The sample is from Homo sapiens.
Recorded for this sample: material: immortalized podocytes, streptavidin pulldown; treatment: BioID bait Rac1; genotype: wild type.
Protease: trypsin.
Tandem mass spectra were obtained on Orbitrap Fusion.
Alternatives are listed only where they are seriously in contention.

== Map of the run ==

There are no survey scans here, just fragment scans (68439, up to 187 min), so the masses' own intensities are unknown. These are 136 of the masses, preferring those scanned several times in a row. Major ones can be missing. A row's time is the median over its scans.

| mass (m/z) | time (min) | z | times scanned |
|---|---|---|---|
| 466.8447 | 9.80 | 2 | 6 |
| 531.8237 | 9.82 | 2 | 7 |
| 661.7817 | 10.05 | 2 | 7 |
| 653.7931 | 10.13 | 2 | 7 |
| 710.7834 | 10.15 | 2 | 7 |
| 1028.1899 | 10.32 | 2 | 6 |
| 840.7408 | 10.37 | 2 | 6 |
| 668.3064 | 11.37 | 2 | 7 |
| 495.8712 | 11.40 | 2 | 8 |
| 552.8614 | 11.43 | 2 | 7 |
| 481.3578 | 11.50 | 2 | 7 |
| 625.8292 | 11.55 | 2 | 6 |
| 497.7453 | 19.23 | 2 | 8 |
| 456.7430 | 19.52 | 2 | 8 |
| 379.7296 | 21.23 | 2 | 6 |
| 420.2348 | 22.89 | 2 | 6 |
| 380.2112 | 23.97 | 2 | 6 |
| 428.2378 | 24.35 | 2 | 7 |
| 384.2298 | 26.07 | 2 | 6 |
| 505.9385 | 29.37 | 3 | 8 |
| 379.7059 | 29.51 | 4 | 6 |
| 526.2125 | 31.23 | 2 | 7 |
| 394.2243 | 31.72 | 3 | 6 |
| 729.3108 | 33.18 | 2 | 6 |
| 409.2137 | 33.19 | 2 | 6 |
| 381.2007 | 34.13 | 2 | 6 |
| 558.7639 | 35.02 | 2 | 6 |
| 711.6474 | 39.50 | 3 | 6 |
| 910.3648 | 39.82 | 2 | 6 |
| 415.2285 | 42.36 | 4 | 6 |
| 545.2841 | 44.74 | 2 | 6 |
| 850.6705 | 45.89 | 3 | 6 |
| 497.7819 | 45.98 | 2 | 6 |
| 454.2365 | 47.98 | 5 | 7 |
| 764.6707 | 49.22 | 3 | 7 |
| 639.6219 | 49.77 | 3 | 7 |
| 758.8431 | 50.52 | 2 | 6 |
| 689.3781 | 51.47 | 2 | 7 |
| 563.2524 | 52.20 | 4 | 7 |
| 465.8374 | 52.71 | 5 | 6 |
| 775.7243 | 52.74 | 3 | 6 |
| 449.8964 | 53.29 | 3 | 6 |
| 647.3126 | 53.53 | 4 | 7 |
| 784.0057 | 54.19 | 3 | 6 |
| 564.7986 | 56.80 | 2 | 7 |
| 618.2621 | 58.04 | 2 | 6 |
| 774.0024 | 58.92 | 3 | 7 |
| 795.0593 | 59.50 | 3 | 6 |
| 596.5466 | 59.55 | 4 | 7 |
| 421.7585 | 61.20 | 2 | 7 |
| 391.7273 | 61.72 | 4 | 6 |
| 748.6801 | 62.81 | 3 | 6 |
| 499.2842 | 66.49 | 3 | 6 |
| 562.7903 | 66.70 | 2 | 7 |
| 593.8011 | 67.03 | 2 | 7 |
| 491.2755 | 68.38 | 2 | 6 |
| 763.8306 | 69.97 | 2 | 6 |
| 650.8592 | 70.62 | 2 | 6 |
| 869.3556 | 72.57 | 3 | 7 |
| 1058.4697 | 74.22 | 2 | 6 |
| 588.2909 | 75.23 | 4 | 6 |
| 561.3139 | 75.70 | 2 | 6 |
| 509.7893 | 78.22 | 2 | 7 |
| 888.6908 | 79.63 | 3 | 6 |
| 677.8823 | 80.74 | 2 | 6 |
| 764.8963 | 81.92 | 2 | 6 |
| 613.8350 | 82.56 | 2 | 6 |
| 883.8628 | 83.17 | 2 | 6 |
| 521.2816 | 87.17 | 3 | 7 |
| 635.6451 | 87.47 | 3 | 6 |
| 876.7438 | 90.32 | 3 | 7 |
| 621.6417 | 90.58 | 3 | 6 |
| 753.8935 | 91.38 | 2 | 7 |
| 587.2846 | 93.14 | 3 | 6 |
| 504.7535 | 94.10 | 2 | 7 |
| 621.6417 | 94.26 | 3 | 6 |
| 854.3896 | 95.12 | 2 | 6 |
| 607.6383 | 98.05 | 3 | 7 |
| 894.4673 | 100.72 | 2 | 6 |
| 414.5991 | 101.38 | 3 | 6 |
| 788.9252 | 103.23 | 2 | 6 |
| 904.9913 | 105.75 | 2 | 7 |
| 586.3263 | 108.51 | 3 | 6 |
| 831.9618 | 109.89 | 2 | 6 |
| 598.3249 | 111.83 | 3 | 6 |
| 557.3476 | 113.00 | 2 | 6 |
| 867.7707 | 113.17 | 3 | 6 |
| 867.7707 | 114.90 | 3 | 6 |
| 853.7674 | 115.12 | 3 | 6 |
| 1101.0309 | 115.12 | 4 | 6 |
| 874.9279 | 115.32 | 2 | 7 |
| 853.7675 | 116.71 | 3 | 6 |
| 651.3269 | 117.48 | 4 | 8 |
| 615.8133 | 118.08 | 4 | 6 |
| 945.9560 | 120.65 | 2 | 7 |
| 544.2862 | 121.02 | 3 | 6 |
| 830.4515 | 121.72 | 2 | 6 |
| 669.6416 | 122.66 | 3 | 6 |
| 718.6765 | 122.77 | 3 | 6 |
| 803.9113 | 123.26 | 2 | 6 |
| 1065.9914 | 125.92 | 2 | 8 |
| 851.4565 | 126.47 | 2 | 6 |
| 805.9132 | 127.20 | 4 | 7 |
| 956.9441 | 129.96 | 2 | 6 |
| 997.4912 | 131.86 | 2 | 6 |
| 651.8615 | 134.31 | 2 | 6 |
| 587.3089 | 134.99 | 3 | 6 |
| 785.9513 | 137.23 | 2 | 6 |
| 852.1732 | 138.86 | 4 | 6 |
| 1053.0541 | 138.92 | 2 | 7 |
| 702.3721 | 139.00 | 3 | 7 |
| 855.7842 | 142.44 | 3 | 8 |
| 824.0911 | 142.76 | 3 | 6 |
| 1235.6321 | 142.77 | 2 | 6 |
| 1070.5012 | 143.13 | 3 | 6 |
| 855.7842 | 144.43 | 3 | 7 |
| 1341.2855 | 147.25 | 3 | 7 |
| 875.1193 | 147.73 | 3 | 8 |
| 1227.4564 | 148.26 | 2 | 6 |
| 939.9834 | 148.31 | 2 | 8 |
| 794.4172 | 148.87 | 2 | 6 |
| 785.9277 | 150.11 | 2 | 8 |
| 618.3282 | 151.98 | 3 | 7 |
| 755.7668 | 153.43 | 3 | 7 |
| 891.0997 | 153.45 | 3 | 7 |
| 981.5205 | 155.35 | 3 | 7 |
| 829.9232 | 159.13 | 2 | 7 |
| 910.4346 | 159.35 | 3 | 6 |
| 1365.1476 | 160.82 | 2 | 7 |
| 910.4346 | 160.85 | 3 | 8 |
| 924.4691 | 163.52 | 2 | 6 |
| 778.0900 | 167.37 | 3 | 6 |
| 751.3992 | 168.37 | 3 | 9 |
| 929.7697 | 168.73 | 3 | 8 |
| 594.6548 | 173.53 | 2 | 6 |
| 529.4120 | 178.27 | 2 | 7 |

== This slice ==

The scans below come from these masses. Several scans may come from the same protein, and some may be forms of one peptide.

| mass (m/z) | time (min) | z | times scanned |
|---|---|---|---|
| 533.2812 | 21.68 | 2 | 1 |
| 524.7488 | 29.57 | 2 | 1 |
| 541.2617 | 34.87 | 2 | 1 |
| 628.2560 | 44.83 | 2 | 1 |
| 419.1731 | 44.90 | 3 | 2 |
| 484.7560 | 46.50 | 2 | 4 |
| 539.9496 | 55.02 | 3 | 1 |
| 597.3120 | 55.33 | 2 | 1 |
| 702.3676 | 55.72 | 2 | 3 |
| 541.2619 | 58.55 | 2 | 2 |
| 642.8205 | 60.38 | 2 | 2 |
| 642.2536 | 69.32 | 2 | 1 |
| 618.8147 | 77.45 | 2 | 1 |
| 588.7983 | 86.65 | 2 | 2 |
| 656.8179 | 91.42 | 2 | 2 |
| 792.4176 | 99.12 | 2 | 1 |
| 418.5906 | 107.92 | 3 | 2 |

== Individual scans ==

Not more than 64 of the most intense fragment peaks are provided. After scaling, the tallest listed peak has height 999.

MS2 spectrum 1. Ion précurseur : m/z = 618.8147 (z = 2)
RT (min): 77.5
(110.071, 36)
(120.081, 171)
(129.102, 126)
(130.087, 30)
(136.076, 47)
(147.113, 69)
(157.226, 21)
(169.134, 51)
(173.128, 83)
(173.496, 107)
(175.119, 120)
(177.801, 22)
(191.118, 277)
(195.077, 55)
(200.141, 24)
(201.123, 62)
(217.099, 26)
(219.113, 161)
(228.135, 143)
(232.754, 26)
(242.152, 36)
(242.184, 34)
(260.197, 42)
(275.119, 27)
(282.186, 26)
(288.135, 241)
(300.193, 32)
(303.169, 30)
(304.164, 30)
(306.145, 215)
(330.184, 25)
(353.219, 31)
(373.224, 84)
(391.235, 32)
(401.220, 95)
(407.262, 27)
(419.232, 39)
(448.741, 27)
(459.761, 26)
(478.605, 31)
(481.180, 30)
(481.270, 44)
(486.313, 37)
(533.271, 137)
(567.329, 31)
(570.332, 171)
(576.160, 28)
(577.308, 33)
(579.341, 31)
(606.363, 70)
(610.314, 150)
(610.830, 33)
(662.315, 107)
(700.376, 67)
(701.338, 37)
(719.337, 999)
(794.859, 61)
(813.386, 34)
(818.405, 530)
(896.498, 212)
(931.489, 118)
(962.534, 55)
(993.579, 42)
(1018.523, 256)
Best candidate: AFSLVGETQER
ID confidence: 99%
Source protein: PH and SEC7 domain-containing protein 3 (PSD3, Q9NYI0)
Peak identities: 120.081 -> immonium F, 173.128 -> int(SL-CO), 175.119 -> y1, 191.118 -> a2, 201.123 -> int(SL), 219.113 -> b2, 282.186 -> int(SLV-H2O), 288.135 -> b3-H2O, 300.193 -> int(SLV), 304.164 -> y2, 306.145 -> b3, 391.235 -> a4, 401.220 -> b4-H2O, 419.232 -> b4, 533.271 -> y4, 662.315 -> y5, 719.337 -> y6, 818.405 -> y7, 931.489 -> y8, 1018.523 -> y9

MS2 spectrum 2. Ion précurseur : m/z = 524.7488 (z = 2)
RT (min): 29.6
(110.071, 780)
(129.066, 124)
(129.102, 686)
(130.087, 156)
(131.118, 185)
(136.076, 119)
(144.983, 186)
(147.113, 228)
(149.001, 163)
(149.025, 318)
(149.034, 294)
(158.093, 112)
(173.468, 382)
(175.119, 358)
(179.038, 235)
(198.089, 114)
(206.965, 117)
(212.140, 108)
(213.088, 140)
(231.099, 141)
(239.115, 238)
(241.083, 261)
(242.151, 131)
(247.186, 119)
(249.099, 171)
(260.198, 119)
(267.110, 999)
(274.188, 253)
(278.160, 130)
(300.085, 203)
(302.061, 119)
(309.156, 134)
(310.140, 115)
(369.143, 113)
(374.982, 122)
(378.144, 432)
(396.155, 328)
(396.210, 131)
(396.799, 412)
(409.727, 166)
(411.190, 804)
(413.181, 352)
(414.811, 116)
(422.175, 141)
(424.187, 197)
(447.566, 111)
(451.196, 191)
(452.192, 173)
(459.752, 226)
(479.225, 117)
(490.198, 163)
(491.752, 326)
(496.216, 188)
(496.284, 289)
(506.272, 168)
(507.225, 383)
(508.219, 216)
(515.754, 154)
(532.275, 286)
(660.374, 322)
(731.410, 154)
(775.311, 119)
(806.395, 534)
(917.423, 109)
Best candidate: (fo)-SDSAKEEVR
ID confidence: 20%
Other candidates: S(fo)DSAKEEVR [15%]; other [65%]
Source protein: Torsin-1A-interacting protein 1 (TOR1AIP1, Q5JTV8), if the peptide is right
Peak identities under the best match: 158.093 -> y1-NH3, 175.119 -> y1, 274.188 -> y2, 300.085 -> b3-H2O, 409.727 -> y7++, 515.754 -> precursor-H2O++, 532.275 -> y4, 660.374 -> y5, 731.410 -> y6, 775.311 -> b7

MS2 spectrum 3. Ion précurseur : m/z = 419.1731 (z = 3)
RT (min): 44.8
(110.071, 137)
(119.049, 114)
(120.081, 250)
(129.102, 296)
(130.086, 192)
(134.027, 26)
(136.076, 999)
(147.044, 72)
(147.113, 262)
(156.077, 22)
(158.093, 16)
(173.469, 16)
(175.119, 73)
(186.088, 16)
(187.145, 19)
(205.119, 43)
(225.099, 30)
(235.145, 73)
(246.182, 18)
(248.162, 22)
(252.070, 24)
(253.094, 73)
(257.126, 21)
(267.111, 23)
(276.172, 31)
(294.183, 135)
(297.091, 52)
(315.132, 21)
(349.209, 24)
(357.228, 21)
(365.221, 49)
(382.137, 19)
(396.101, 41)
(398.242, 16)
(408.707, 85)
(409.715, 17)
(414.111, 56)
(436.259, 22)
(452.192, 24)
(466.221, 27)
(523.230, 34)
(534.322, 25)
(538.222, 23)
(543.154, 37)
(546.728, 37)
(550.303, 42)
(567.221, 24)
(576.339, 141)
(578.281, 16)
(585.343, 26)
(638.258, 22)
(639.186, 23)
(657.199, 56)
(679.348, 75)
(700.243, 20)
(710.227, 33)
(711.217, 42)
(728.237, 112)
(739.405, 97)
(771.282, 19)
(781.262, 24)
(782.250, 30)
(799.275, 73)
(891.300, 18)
Best candidate: YC(cm)DHENAAFK
ID confidence: 99%
Source protein: Torsin-1A-interacting protein 1 (TOR1AIP1, Q5JTV8) (or a close relative)
Peak identities: 110.071 -> immonium H, 120.081 -> immonium F, 129.102 -> y1-H2O, 130.086 -> y1-NH3, 136.076 -> immonium Y, 147.113 -> y1, 158.093 -> int(NA-CO), 186.088 -> int(NA), 225.099 -> int(DH-CO), 253.094 -> int(DH), 257.126 -> int(NAA), 267.111 -> int(HE), 276.172 -> y2-H2O, 294.183 -> y2, 297.091 -> a2, 315.132 -> int(ENA), 365.221 -> y3, 382.137 -> int(DHE), 408.707 -> y7++, 414.111 -> int(C(cm)DH), 436.259 -> y4, 452.192 -> int(HENA), 466.221 -> y8++, 543.154 -> int(C(cm)DHE), 546.728 -> y9++, 550.303 -> y5, 679.348 -> y6, 891.300 -> b7

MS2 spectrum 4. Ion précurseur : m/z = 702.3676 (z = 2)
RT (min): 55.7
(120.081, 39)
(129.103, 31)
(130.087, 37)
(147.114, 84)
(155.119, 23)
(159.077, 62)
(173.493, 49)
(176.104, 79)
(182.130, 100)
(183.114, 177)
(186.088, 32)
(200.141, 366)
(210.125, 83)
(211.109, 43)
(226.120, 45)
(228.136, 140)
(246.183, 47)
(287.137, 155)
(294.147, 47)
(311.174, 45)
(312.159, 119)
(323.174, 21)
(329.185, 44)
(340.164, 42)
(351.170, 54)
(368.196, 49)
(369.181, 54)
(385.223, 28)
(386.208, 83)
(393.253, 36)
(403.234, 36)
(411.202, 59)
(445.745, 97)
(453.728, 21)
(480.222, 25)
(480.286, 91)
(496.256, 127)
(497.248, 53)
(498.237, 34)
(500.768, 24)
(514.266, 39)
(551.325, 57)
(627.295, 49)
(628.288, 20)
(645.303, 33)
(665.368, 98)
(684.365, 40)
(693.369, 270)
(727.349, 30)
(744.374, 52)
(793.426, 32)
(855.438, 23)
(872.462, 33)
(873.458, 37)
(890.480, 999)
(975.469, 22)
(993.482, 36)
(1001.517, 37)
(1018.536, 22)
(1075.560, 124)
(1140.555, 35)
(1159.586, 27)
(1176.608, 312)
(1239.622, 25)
Best candidate: QVTGQPQNASFVK
ID confidence: 99%
Source protein: Torsin-1A-interacting protein 1 (TOR1AIP1, Q5JTV8)
Peak identities: 120.081 -> immonium F, 129.103 -> y1-H2O, 130.087 -> y1-NH3, 147.114 -> y1, 159.077 -> int(TG), 186.088 -> int(GQ), 200.141 -> a2, 210.125 -> b2-H2O, 211.109 -> b2-NH3, 226.120 -> int(QP), 228.136 -> b2, 246.183 -> y2, 287.137 -> int(TGQ), 311.174 -> b3-H2O, 312.159 -> b3-NH3, 329.185 -> b3, 340.164 -> int(PQN), 368.196 -> b4-H2O, 369.181 -> b4-NH3, 386.208 -> b4, 393.253 -> y3, 411.202 -> int(GQPQ), 445.745 -> y8++, 480.286 -> y4, 496.256 -> b5-H2O, 498.237 -> int(PQNAS), 500.768 -> y9-H2O++, 514.266 -> b5, 551.325 -> y5, 645.303 -> int(PQNASF), 665.368 -> y6, 693.369 -> precursor-H2O++, 793.426 -> y7, 872.462 -> y8-H2O, 873.458 -> y8-NH3, 890.480 -> y8, 993.482 -> b10-H2O, 1001.517 -> y9-NH3, 1018.536 -> y9, 1075.560 -> y10, 1140.555 -> b11-H2O, 1159.586 -> y11-NH3, 1176.608 -> y11, 1239.622 -> b12-H2O

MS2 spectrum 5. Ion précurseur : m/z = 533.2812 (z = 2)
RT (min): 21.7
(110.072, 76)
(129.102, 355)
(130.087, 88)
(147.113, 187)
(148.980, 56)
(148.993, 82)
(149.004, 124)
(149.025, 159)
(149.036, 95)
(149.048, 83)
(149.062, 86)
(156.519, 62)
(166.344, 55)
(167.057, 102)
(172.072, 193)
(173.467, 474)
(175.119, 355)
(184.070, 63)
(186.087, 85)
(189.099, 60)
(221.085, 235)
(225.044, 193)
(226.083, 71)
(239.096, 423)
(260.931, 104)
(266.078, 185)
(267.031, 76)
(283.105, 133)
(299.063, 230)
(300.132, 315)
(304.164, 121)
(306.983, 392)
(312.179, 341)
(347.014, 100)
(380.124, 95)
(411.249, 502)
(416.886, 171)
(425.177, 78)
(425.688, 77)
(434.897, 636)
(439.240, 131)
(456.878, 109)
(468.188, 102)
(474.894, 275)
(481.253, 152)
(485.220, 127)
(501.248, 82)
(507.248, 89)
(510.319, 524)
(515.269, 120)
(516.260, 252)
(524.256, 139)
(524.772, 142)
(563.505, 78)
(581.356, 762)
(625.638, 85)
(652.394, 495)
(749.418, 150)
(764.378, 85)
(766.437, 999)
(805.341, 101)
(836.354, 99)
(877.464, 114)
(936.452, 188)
Best candidate: NGQNAAVVHR
ID confidence: 99%
Source protein: Torsin-1A-interacting protein 1 (TOR1AIP1, Q5JTV8)
Peak identities: 110.072 -> immonium H, 172.072 -> b2, 175.119 -> y1, 186.087 -> int(GQ), 283.105 -> b3-NH3, 300.132 -> b3, 312.179 -> y2, 411.249 -> y3, 439.240 -> y8-NH3++, 468.188 -> b5-NH3, 510.319 -> y4, 524.772 -> precursor-NH3++, 581.356 -> y5, 652.394 -> y6, 766.437 -> y7, 877.464 -> y8-NH3

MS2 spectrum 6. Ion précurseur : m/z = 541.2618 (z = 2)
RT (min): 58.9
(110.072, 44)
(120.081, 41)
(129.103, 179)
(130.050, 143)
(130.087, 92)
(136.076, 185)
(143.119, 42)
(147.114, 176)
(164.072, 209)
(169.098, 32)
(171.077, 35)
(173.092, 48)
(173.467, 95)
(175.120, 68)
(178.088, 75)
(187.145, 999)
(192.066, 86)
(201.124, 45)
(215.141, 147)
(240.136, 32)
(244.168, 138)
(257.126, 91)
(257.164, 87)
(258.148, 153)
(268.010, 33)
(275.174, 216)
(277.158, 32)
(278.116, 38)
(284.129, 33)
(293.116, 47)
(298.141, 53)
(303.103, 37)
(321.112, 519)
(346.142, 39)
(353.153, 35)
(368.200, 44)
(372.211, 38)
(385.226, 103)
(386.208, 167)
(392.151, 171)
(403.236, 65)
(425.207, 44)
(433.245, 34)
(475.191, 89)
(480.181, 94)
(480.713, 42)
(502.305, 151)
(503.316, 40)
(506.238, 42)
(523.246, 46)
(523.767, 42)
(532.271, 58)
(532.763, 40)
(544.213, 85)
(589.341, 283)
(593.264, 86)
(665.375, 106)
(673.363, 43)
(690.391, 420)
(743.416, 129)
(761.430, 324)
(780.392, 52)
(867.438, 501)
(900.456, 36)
Best candidate: (fo)-YEATSVQQK
ID confidence: 75%
Other candidates: other [25%]
Source protein: Torsin-1A-interacting protein 1 (TOR1AIP1, Q5JTV8), if the peptide is right
Peak identities: 129.103 -> y1-H2O, 130.087 -> y1-NH3, 136.076 -> immonium Y, 147.114 -> y1, 164.072 -> a1, 192.066 -> b1, 257.126 -> int(QQ), 257.164 -> y2-H2O, 258.148 -> y2-NH3, 275.174 -> y2, 293.116 -> a2, 303.103 -> b2-H2O, 321.112 -> b2, 372.211 -> y7-H2O++, 385.226 -> y3-H2O, 386.208 -> y3-NH3, 392.151 -> b3, 403.236 -> y3, 475.191 -> b4-H2O, 502.305 -> y4, 532.271 -> precursor-H2O++, 532.763 -> precursor-NH3++, 589.341 -> y5, 673.363 -> y6-NH3, 690.391 -> y6, 743.416 -> y7-H2O, 761.430 -> y7

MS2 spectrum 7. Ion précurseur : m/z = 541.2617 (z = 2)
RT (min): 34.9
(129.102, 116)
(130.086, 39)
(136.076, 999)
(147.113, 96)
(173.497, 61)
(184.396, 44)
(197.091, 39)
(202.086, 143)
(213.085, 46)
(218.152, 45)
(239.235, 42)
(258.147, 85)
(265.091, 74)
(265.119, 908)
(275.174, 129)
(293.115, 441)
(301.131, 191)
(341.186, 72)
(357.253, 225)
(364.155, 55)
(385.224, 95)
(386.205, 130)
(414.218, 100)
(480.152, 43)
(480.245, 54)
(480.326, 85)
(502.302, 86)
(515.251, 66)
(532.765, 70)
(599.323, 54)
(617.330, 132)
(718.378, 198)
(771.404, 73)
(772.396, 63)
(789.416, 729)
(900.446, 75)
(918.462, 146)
Best candidate: YEATS(fo)VQQK
ID confidence: 90%
Source protein: Torsin-1A-interacting protein 1 (TOR1AIP1, Q5JTV8)
Peak identities: 129.102 -> y1-H2O, 130.086 -> y1-NH3, 136.076 -> immonium Y, 147.113 -> y1, 258.147 -> y2-NH3, 265.119 -> a2, 275.174 -> y2, 293.115 -> b2, 364.155 -> b3, 385.224 -> y3-H2O, 386.205 -> y3-NH3, 502.302 -> y4, 599.323 -> y5-H2O, 617.330 -> y5, 718.378 -> y6, 771.404 -> y7-H2O, 772.396 -> y7-NH3, 789.416 -> y7, 900.446 -> y8-H2O, 918.462 -> y8

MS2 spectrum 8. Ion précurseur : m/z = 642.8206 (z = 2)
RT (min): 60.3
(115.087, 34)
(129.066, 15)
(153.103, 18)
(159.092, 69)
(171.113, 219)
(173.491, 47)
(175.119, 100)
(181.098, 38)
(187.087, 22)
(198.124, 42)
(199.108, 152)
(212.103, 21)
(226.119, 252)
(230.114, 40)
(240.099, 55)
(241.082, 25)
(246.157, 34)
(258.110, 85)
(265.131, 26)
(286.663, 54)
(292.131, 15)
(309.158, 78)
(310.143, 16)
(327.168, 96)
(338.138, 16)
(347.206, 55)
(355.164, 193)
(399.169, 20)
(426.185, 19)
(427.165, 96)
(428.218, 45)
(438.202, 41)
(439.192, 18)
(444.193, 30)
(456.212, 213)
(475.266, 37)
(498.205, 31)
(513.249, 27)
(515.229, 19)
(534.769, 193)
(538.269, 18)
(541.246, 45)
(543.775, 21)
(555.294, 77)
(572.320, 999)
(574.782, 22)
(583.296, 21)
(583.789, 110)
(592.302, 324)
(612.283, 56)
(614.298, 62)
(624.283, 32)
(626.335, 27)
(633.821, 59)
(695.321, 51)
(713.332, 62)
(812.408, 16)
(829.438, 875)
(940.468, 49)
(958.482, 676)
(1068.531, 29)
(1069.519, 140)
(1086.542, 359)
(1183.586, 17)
Best candidate: TPQEWAPQTAR
ID confidence: 99%
Source protein: Torsin-1A-interacting protein 1 (TOR1AIP1, Q5JTV8)
Peak identities: 159.092 -> immonium W, 171.113 -> a2, 175.119 -> y1, 181.098 -> b2-H2O, 198.124 -> int(PQ-CO), 199.108 -> b2, 212.103 -> int(QT-H2O), 226.119 -> int(PQ), 230.114 -> int(QT), 240.099 -> int(QE-H2O), 246.157 -> y2, 258.110 -> int(QE), 286.663 -> y5++, 309.158 -> b3-H2O, 310.143 -> b3-NH3, 327.168 -> b3, 347.206 -> y3, 355.164 -> int(PQE), 428.218 -> a4, 438.202 -> b4-H2O, 444.193 -> int(QEW), 456.212 -> b4, 475.266 -> y4, 515.229 -> int(QEWA), 534.769 -> y9-H2O++, 541.246 -> int(PQEW), 543.775 -> y9++, 555.294 -> y5-NH3, 572.320 -> y5, 583.296 -> y10-H2O++, 583.789 -> y10-NH3++, 592.302 -> y10++, 612.283 -> int(PQEWA), 624.283 -> b5-H2O, 626.335 -> y6-NH3, 633.821 -> precursor-H2O++, 695.321 -> b6-H2O, 713.332 -> b6, 812.408 -> y7-NH3, 829.438 -> y7, 940.468 -> y8-H2O, 958.482 -> y8, 1068.531 -> y9-H2O, 1069.519 -> y9-NH3, 1086.542 -> y9, 1183.586 -> y10

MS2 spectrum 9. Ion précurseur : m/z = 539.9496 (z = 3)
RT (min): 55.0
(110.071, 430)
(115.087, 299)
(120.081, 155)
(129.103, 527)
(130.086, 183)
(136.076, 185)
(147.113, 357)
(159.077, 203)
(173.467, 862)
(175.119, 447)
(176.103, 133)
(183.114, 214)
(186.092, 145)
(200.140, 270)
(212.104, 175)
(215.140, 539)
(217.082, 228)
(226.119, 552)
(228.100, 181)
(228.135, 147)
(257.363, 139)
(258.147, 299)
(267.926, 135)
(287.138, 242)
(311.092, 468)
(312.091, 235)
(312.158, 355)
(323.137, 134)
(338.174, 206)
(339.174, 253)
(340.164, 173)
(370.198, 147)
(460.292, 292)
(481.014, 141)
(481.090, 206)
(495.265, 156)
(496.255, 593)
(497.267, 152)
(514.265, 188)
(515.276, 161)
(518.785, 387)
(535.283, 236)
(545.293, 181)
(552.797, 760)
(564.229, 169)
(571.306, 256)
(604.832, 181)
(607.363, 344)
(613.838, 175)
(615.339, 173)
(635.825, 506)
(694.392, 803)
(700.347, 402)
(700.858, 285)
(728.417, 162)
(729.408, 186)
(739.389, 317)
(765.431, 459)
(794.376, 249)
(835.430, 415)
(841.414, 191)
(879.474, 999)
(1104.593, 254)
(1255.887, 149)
Compared with scan 4, this peptide measures about 214.11 Da heavier. Recurring here: that scan's b2 and b5. Moved by the same mass: that scan's y2 to 460.292 (y3 here), y3 to 607.363 (y4 here), y4 to 694.392 (y5 here), y5 to 765.431 (y6 here), y6 to 879.474 (y7 here).
Best candidate: QVTGQPQNASFVK(cm)R
ID confidence: 75%
Other candidates: other [25%]
Source protein: Torsin-1A-interacting protein 1 (TOR1AIP1, Q5JTV8), if the peptide is right
Peak identities: 120.081 -> immonium F, 175.119 -> y1, 200.140 -> a2, 228.135 -> b2, 258.147 -> int(VTG), 287.138 -> int(TGQ), 312.158 -> b3-NH3, 340.164 -> int(PQN), 460.292 -> y3, 495.265 -> y8-H2O++, 496.255 -> b5-H2O, 497.267 -> y13+++, 514.265 -> b5, 552.797 -> y9++, 607.363 -> y4, 694.392 -> y5, 765.431 -> y6, 879.474 -> y7, 1104.593 -> y9

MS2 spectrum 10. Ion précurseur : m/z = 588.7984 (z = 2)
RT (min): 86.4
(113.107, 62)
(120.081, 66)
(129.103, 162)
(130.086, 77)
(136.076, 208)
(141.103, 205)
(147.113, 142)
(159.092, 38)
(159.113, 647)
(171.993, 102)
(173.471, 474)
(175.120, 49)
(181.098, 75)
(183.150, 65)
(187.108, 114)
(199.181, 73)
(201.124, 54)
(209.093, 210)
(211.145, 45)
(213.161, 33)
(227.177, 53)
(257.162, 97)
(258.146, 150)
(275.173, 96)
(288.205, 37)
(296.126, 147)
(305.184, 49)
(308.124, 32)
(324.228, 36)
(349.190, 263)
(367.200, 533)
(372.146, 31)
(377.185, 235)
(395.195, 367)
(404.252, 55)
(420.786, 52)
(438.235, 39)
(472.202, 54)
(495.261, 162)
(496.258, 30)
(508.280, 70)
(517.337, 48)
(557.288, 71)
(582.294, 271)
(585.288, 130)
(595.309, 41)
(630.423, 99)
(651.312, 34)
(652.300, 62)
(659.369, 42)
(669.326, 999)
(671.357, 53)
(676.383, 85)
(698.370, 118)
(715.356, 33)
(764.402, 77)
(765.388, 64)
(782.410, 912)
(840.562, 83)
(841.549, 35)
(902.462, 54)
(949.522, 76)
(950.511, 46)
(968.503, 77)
Best candidate: (pyro)-QPSVLSSGYQK
ID confidence: 99%
Source protein: Torsin-1A-interacting protein 1 (TOR1AIP1, Q5JTV8)
Peak identities: 129.103 -> y1-H2O, 130.086 -> y1-NH3, 136.076 -> immonium Y, 147.113 -> y1, 159.113 -> int(SV-CO), 181.098 -> a2, 187.108 -> int(SV), 201.124 -> int(LS), 209.093 -> b2, 213.161 -> int(VL), 257.162 -> y2-H2O, 258.146 -> y2-NH3, 275.173 -> y2, 296.126 -> b3, 308.124 -> int(SGY), 367.200 -> a4, 377.185 -> b4-H2O, 395.195 -> b4, 438.235 -> y3, 495.261 -> y4, 508.280 -> b5, 582.294 -> y5, 595.309 -> b6, 651.312 -> y6-H2O, 652.300 -> y6-NH3, 669.326 -> y6, 764.402 -> y7-H2O, 765.388 -> y7-NH3, 782.410 -> y7, 950.511 -> y9-H2O, 968.503 -> y9
Likely also present: RGPC(cm)IIYNEDNGIIK, charge 3, m/z 588.30; its peaks: 472.202 -> b4, 585.288 -> b5, 698.370 -> b6, 902.462 -> y8

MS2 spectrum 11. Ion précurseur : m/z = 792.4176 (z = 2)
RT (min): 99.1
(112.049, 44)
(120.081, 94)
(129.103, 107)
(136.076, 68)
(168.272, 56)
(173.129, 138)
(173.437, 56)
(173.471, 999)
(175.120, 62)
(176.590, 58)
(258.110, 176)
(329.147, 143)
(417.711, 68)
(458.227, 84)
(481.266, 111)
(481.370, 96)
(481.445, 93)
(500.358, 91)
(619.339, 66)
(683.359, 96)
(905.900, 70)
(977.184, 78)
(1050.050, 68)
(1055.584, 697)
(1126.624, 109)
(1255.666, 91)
Best candidate: SIQEAPVS(fo)EDLVIR
ID confidence: 35%
Other candidates: other [65%]
Source protein: Torsin-1A-interacting protein 1 (TOR1AIP1, Q5JTV8), if the peptide is right
Peak identities: 173.129 -> a2, 175.120 -> y1, 329.147 -> int(QEA), 458.227 -> b4, 500.358 -> y4, 619.339 -> y11-H2O++, 683.359 -> y12-H2O++, 1055.584 -> y9, 1126.624 -> y10, 1255.666 -> y11

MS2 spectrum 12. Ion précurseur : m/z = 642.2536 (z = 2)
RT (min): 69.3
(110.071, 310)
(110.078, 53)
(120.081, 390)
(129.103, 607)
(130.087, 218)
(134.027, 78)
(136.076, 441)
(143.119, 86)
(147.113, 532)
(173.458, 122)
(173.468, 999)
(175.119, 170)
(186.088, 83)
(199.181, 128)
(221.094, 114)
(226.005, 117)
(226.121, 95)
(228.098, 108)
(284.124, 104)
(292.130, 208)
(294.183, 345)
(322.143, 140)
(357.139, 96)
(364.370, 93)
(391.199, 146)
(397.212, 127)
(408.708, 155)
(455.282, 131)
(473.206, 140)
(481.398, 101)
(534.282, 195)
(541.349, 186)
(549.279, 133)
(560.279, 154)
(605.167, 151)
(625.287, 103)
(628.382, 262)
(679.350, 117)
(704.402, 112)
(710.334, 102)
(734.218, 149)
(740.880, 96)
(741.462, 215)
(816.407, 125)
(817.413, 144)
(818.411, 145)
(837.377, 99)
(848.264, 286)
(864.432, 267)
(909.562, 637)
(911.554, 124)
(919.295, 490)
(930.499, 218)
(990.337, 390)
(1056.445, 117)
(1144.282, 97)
Against scan 3, the neutral mass is about 28.00 Da heavier. Shared peaks include scan 3's y1, y2, y6 and y7++. Moved by the same mass: scan 3's b7 to 919.295.
Best candidate: (fo)-YC(cm)DHENAAFK
ID confidence: 85%
Other candidates: other [15%]
Source protein: Torsin-1A-interacting protein 1 (TOR1AIP1, Q5JTV8) (or a close relative)
Peak identities: 110.071 -> immonium H, 120.081 -> immonium F, 129.103 -> y1-H2O, 130.087 -> y1-NH3, 136.076 -> immonium Y, 147.113 -> y1, 294.183 -> y2, 408.708 -> y7++, 605.167 -> b4, 679.350 -> y6, 734.218 -> b5, 816.407 -> y7, 848.264 -> b6, 919.295 -> b7, 990.337 -> b8

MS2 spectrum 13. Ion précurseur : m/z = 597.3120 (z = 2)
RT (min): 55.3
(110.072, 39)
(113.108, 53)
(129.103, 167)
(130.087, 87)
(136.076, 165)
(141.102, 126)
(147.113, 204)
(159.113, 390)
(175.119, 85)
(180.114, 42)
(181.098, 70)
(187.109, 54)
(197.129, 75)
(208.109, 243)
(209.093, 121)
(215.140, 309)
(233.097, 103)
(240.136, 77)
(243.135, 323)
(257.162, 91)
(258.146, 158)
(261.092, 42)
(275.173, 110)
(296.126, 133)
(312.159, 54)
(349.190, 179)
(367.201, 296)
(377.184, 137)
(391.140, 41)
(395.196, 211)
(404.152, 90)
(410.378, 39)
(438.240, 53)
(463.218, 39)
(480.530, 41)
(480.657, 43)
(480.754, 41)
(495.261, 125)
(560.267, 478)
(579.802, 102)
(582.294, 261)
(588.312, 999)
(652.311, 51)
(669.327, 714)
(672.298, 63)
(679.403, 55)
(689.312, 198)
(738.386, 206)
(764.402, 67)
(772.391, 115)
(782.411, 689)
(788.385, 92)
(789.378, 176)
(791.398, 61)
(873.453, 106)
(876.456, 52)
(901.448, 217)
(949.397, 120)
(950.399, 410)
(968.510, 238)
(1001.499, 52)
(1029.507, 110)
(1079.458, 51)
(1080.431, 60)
Compared with scan 10, the neutral mass is about 17.03 Da heavier. Recurring here: scan 10's y1, y2, y3, y4, y5, y6, y7 and y9.
Best candidate: QPSVLSSGYQK
ID confidence: 99%
Source protein: Torsin-1A-interacting protein 1 (TOR1AIP1, Q5JTV8)
Peak identities: 129.103 -> y1-H2O, 130.087 -> y1-NH3, 136.076 -> immonium Y, 147.113 -> y1, 159.113 -> int(SV-CO), 187.109 -> int(SV), 208.109 -> b2-H2O, 209.093 -> b2-NH3, 257.162 -> y2-H2O, 258.146 -> y2-NH3, 275.173 -> y2, 296.126 -> b3-NH3, 395.196 -> b4-NH3, 438.240 -> y3, 495.261 -> y4, 582.294 -> y5, 588.312 -> precursor-H2O++, 652.311 -> y6-NH3, 669.327 -> y6, 738.386 -> b8-H2O, 764.402 -> y7-H2O, 782.411 -> y7, 901.448 -> b9-H2O, 968.510 -> y9, 1029.507 -> b10-H2O

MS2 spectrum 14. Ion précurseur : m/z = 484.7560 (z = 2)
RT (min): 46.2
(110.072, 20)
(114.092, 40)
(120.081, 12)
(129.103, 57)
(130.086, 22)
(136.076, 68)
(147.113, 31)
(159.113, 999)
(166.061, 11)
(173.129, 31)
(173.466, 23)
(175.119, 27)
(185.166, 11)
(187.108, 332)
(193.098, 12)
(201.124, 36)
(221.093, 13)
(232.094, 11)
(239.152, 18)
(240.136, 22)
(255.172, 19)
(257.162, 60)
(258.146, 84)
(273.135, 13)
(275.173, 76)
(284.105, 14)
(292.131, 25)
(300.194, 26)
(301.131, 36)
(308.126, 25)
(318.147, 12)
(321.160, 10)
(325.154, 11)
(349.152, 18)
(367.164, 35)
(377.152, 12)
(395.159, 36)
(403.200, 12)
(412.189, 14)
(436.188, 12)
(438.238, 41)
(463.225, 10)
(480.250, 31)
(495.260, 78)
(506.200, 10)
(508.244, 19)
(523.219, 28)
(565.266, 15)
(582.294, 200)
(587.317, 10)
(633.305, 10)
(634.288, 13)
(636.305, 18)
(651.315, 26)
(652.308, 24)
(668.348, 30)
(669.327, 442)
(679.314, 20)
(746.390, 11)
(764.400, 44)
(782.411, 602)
Relative to scan 13, this peptide measures about 225.11 Da lighter. The peaks in common include that scan's y1, y2, y3, y4, y5, y6 and y7.
Best candidate: SVLSSGYQK
ID confidence: 99%
Source protein: Torsin-1A-interacting protein 1 (TOR1AIP1, Q5JTV8)
Peak identities: 129.103 -> y1-H2O, 130.086 -> y1-NH3, 136.076 -> immonium Y, 147.113 -> y1, 159.113 -> a2, 173.129 -> int(LS-CO), 187.108 -> b2, 193.098 -> int(GY-CO), 201.124 -> int(LS), 221.093 -> int(GY), 232.094 -> int(SSG), 257.162 -> y2-H2O, 258.146 -> y2-NH3, 275.173 -> y2, 292.131 -> int(YQ), 300.194 -> b3, 308.126 -> int(SGY), 349.152 -> int(GYQ), 395.159 -> int(SSGY), 436.188 -> int(SGYQ), 438.238 -> y3, 495.260 -> y4, 565.266 -> y5-NH3, 582.294 -> y5, 651.315 -> y6-H2O, 669.327 -> y6, 764.400 -> y7-H2O, 782.411 -> y7

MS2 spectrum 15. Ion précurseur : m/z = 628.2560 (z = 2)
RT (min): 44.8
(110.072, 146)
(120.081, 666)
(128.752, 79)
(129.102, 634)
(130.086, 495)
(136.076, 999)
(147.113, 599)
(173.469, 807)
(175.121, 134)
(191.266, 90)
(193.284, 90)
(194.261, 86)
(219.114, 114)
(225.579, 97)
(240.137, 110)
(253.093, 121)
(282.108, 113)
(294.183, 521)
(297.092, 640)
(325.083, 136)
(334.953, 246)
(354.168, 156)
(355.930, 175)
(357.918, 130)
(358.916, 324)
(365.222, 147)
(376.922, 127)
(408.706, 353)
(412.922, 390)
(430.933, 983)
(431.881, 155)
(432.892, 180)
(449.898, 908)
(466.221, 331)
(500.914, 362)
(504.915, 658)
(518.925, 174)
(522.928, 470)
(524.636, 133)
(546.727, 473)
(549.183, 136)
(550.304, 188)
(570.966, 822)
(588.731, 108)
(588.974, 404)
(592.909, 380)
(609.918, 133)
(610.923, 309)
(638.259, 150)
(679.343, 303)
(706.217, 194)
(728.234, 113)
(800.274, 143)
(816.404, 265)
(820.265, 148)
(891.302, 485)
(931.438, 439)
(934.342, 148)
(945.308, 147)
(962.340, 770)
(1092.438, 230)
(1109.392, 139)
The same neutral mass as scan 3, at another charge and at about the same time. Shared peaks include scan 3's y1, y2, y3, y5, y6, y7++, y8++ and y9++.
Best candidate: YC(cm)DHENAAFK
ID confidence: 99%
Source protein: Torsin-1A-interacting protein 1 (TOR1AIP1, Q5JTV8) (or a close relative)
Peak identities: 110.072 -> immonium H, 120.081 -> immonium F, 129.102 -> y1-H2O, 130.086 -> y1-NH3, 136.076 -> immonium Y, 147.113 -> y1, 219.114 -> int(AF), 253.093 -> int(DH), 294.183 -> y2, 297.092 -> a2, 325.083 -> b2, 365.222 -> y3, 408.706 -> y7++, 466.221 -> y8++, 546.727 -> y9++, 550.304 -> y5, 679.343 -> y6, 706.217 -> b5, 816.404 -> y7, 820.265 -> b6, 891.302 -> b7, 931.438 -> y8, 934.342 -> a8, 945.308 -> b8-NH3, 962.340 -> b8, 1092.438 -> y9, 1109.392 -> b9

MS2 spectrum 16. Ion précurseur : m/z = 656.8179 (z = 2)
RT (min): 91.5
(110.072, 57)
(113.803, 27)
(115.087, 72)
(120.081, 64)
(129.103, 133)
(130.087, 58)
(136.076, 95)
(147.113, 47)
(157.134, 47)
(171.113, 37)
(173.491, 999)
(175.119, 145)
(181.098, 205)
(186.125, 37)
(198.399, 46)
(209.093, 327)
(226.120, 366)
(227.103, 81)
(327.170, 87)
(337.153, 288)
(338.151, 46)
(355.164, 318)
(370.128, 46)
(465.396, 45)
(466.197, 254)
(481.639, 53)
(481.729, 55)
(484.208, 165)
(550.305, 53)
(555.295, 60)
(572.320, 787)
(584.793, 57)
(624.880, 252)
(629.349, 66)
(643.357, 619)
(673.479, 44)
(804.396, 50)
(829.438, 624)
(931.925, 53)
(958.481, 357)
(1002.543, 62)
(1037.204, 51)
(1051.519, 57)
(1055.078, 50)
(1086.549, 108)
Relative to scan 8, this peptide measures about 27.99 Da heavier. Recurring here: that scan's y1, y5, y7, y8 and y9. Shifted by that mass: scan 8's b2 to 227.103, b3 to 355.164, b4 to 484.208.
Best candidate: (fo)-TPQEWAPQTAR
ID confidence: 85%
Other candidates: other [15%]
Source protein: Torsin-1A-interacting protein 1 (TOR1AIP1, Q5JTV8)
Peak identities: 175.119 -> y1, 209.093 -> b2-H2O, 226.120 -> int(PQ), 227.103 -> b2, 327.170 -> a3, 337.153 -> b3-H2O, 355.164 -> b3, 466.197 -> b4-H2O, 484.208 -> b4, 555.295 -> y5-NH3, 572.320 -> y5, 643.357 -> y6, 829.438 -> y7, 958.481 -> y8, 1086.549 -> y9

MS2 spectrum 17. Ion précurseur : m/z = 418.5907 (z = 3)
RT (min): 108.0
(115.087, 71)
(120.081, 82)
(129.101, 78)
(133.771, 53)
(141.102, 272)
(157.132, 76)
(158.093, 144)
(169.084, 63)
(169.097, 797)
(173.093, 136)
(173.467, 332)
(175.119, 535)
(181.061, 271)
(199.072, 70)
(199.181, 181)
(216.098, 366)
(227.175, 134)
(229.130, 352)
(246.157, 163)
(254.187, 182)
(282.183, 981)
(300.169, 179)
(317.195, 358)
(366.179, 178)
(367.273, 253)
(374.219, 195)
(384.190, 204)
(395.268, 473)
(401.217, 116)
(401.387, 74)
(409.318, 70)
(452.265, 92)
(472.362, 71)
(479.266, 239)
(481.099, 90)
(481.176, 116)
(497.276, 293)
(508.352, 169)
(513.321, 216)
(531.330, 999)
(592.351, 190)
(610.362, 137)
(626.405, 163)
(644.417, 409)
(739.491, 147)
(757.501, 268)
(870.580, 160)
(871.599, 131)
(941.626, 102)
Best candidate: SQPAILLLTAAR
ID confidence: 99%
Source protein: Torsin-1A-interacting protein 1 (TOR1AIP1, Q5JTV8)
Peak identities: 141.102 -> int(PA-CO), 158.093 -> y1-NH3, 169.097 -> int(PA), 173.093 -> int(TA), 175.119 -> y1, 199.072 -> b2-NH3, 199.181 -> int(IL-CO), 216.098 -> b2, 227.175 -> int(IL), 229.130 -> y2-NH3, 246.157 -> y2, 282.183 -> int(PAI), 300.169 -> y3-NH3, 317.195 -> y3, 366.179 -> b4-H2O, 384.190 -> b4, 395.268 -> int(PAIL), 401.217 -> y4-NH3, 479.266 -> b5-H2O, 497.276 -> b5, 508.352 -> int(PAILL), 513.321 -> y5-H2O, 531.330 -> y5, 592.351 -> b6-H2O, 610.362 -> b6, 626.405 -> y6-H2O, 644.417 -> y6, 739.491 -> y7-H2O, 757.501 -> y7, 870.580 -> y8, 941.626 -> y9

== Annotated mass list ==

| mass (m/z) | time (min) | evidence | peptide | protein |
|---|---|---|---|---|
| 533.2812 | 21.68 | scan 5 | NGQNAAVVHR | TOR1AIP1 |
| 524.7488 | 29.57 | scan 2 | (fo)-SDSAKEEVR (only a guess) | TOR1AIP1, if the peptide is right |
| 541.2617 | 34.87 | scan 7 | YEATS(fo)VQQK | TOR1AIP1 |
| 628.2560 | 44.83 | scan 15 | YC(cm)DHENAAFK | TOR1AIP1 (or a close relative) |
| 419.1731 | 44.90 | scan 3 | YC(cm)DHENAAFK | TOR1AIP1 (or a close relative) |
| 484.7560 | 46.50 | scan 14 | SVLSSGYQK | TOR1AIP1 |
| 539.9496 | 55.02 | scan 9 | QVTGQPQNASFVK(cm)R (uncertain) | TOR1AIP1, if the peptide is right |
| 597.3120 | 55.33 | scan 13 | QPSVLSSGYQK | TOR1AIP1 |
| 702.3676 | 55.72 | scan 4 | QVTGQPQNASFVK | TOR1AIP1 |
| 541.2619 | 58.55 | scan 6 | (fo)-YEATSVQQK (uncertain) | TOR1AIP1, if the peptide is right |
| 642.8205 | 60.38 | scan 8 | TPQEWAPQTAR | TOR1AIP1 |
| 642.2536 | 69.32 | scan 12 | (fo)-YC(cm)DHENAAFK | TOR1AIP1 (or a close relative) |
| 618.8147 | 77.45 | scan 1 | AFSLVGETQER | PSD3 |
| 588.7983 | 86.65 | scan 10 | (pyro)-QPSVLSSGYQK | TOR1AIP1 |
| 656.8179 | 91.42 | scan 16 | (fo)-TPQEWAPQTAR | TOR1AIP1 |
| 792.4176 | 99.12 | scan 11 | SIQEAPVS(fo)EDLVIR (only a guess) | TOR1AIP1, if the peptide is right |
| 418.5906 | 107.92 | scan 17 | SQPAILLLTAAR | TOR1AIP1 |

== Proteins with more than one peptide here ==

- Scans 3, 4, 5, 7, 8, 10, 12, 13, 14, 15, 16 and 17: 8 peptides of Torsin-1A-interacting protein 1 (TOR1AIP1, Q5JTV8). These scans cover residues 203-211, 275-296, 322-334, 405-416, 471-480 and 495-504 of its 583 residues. 1 of the peptides could also come from a close relative. Scans 2, 6, 9 and 11 may belong here too.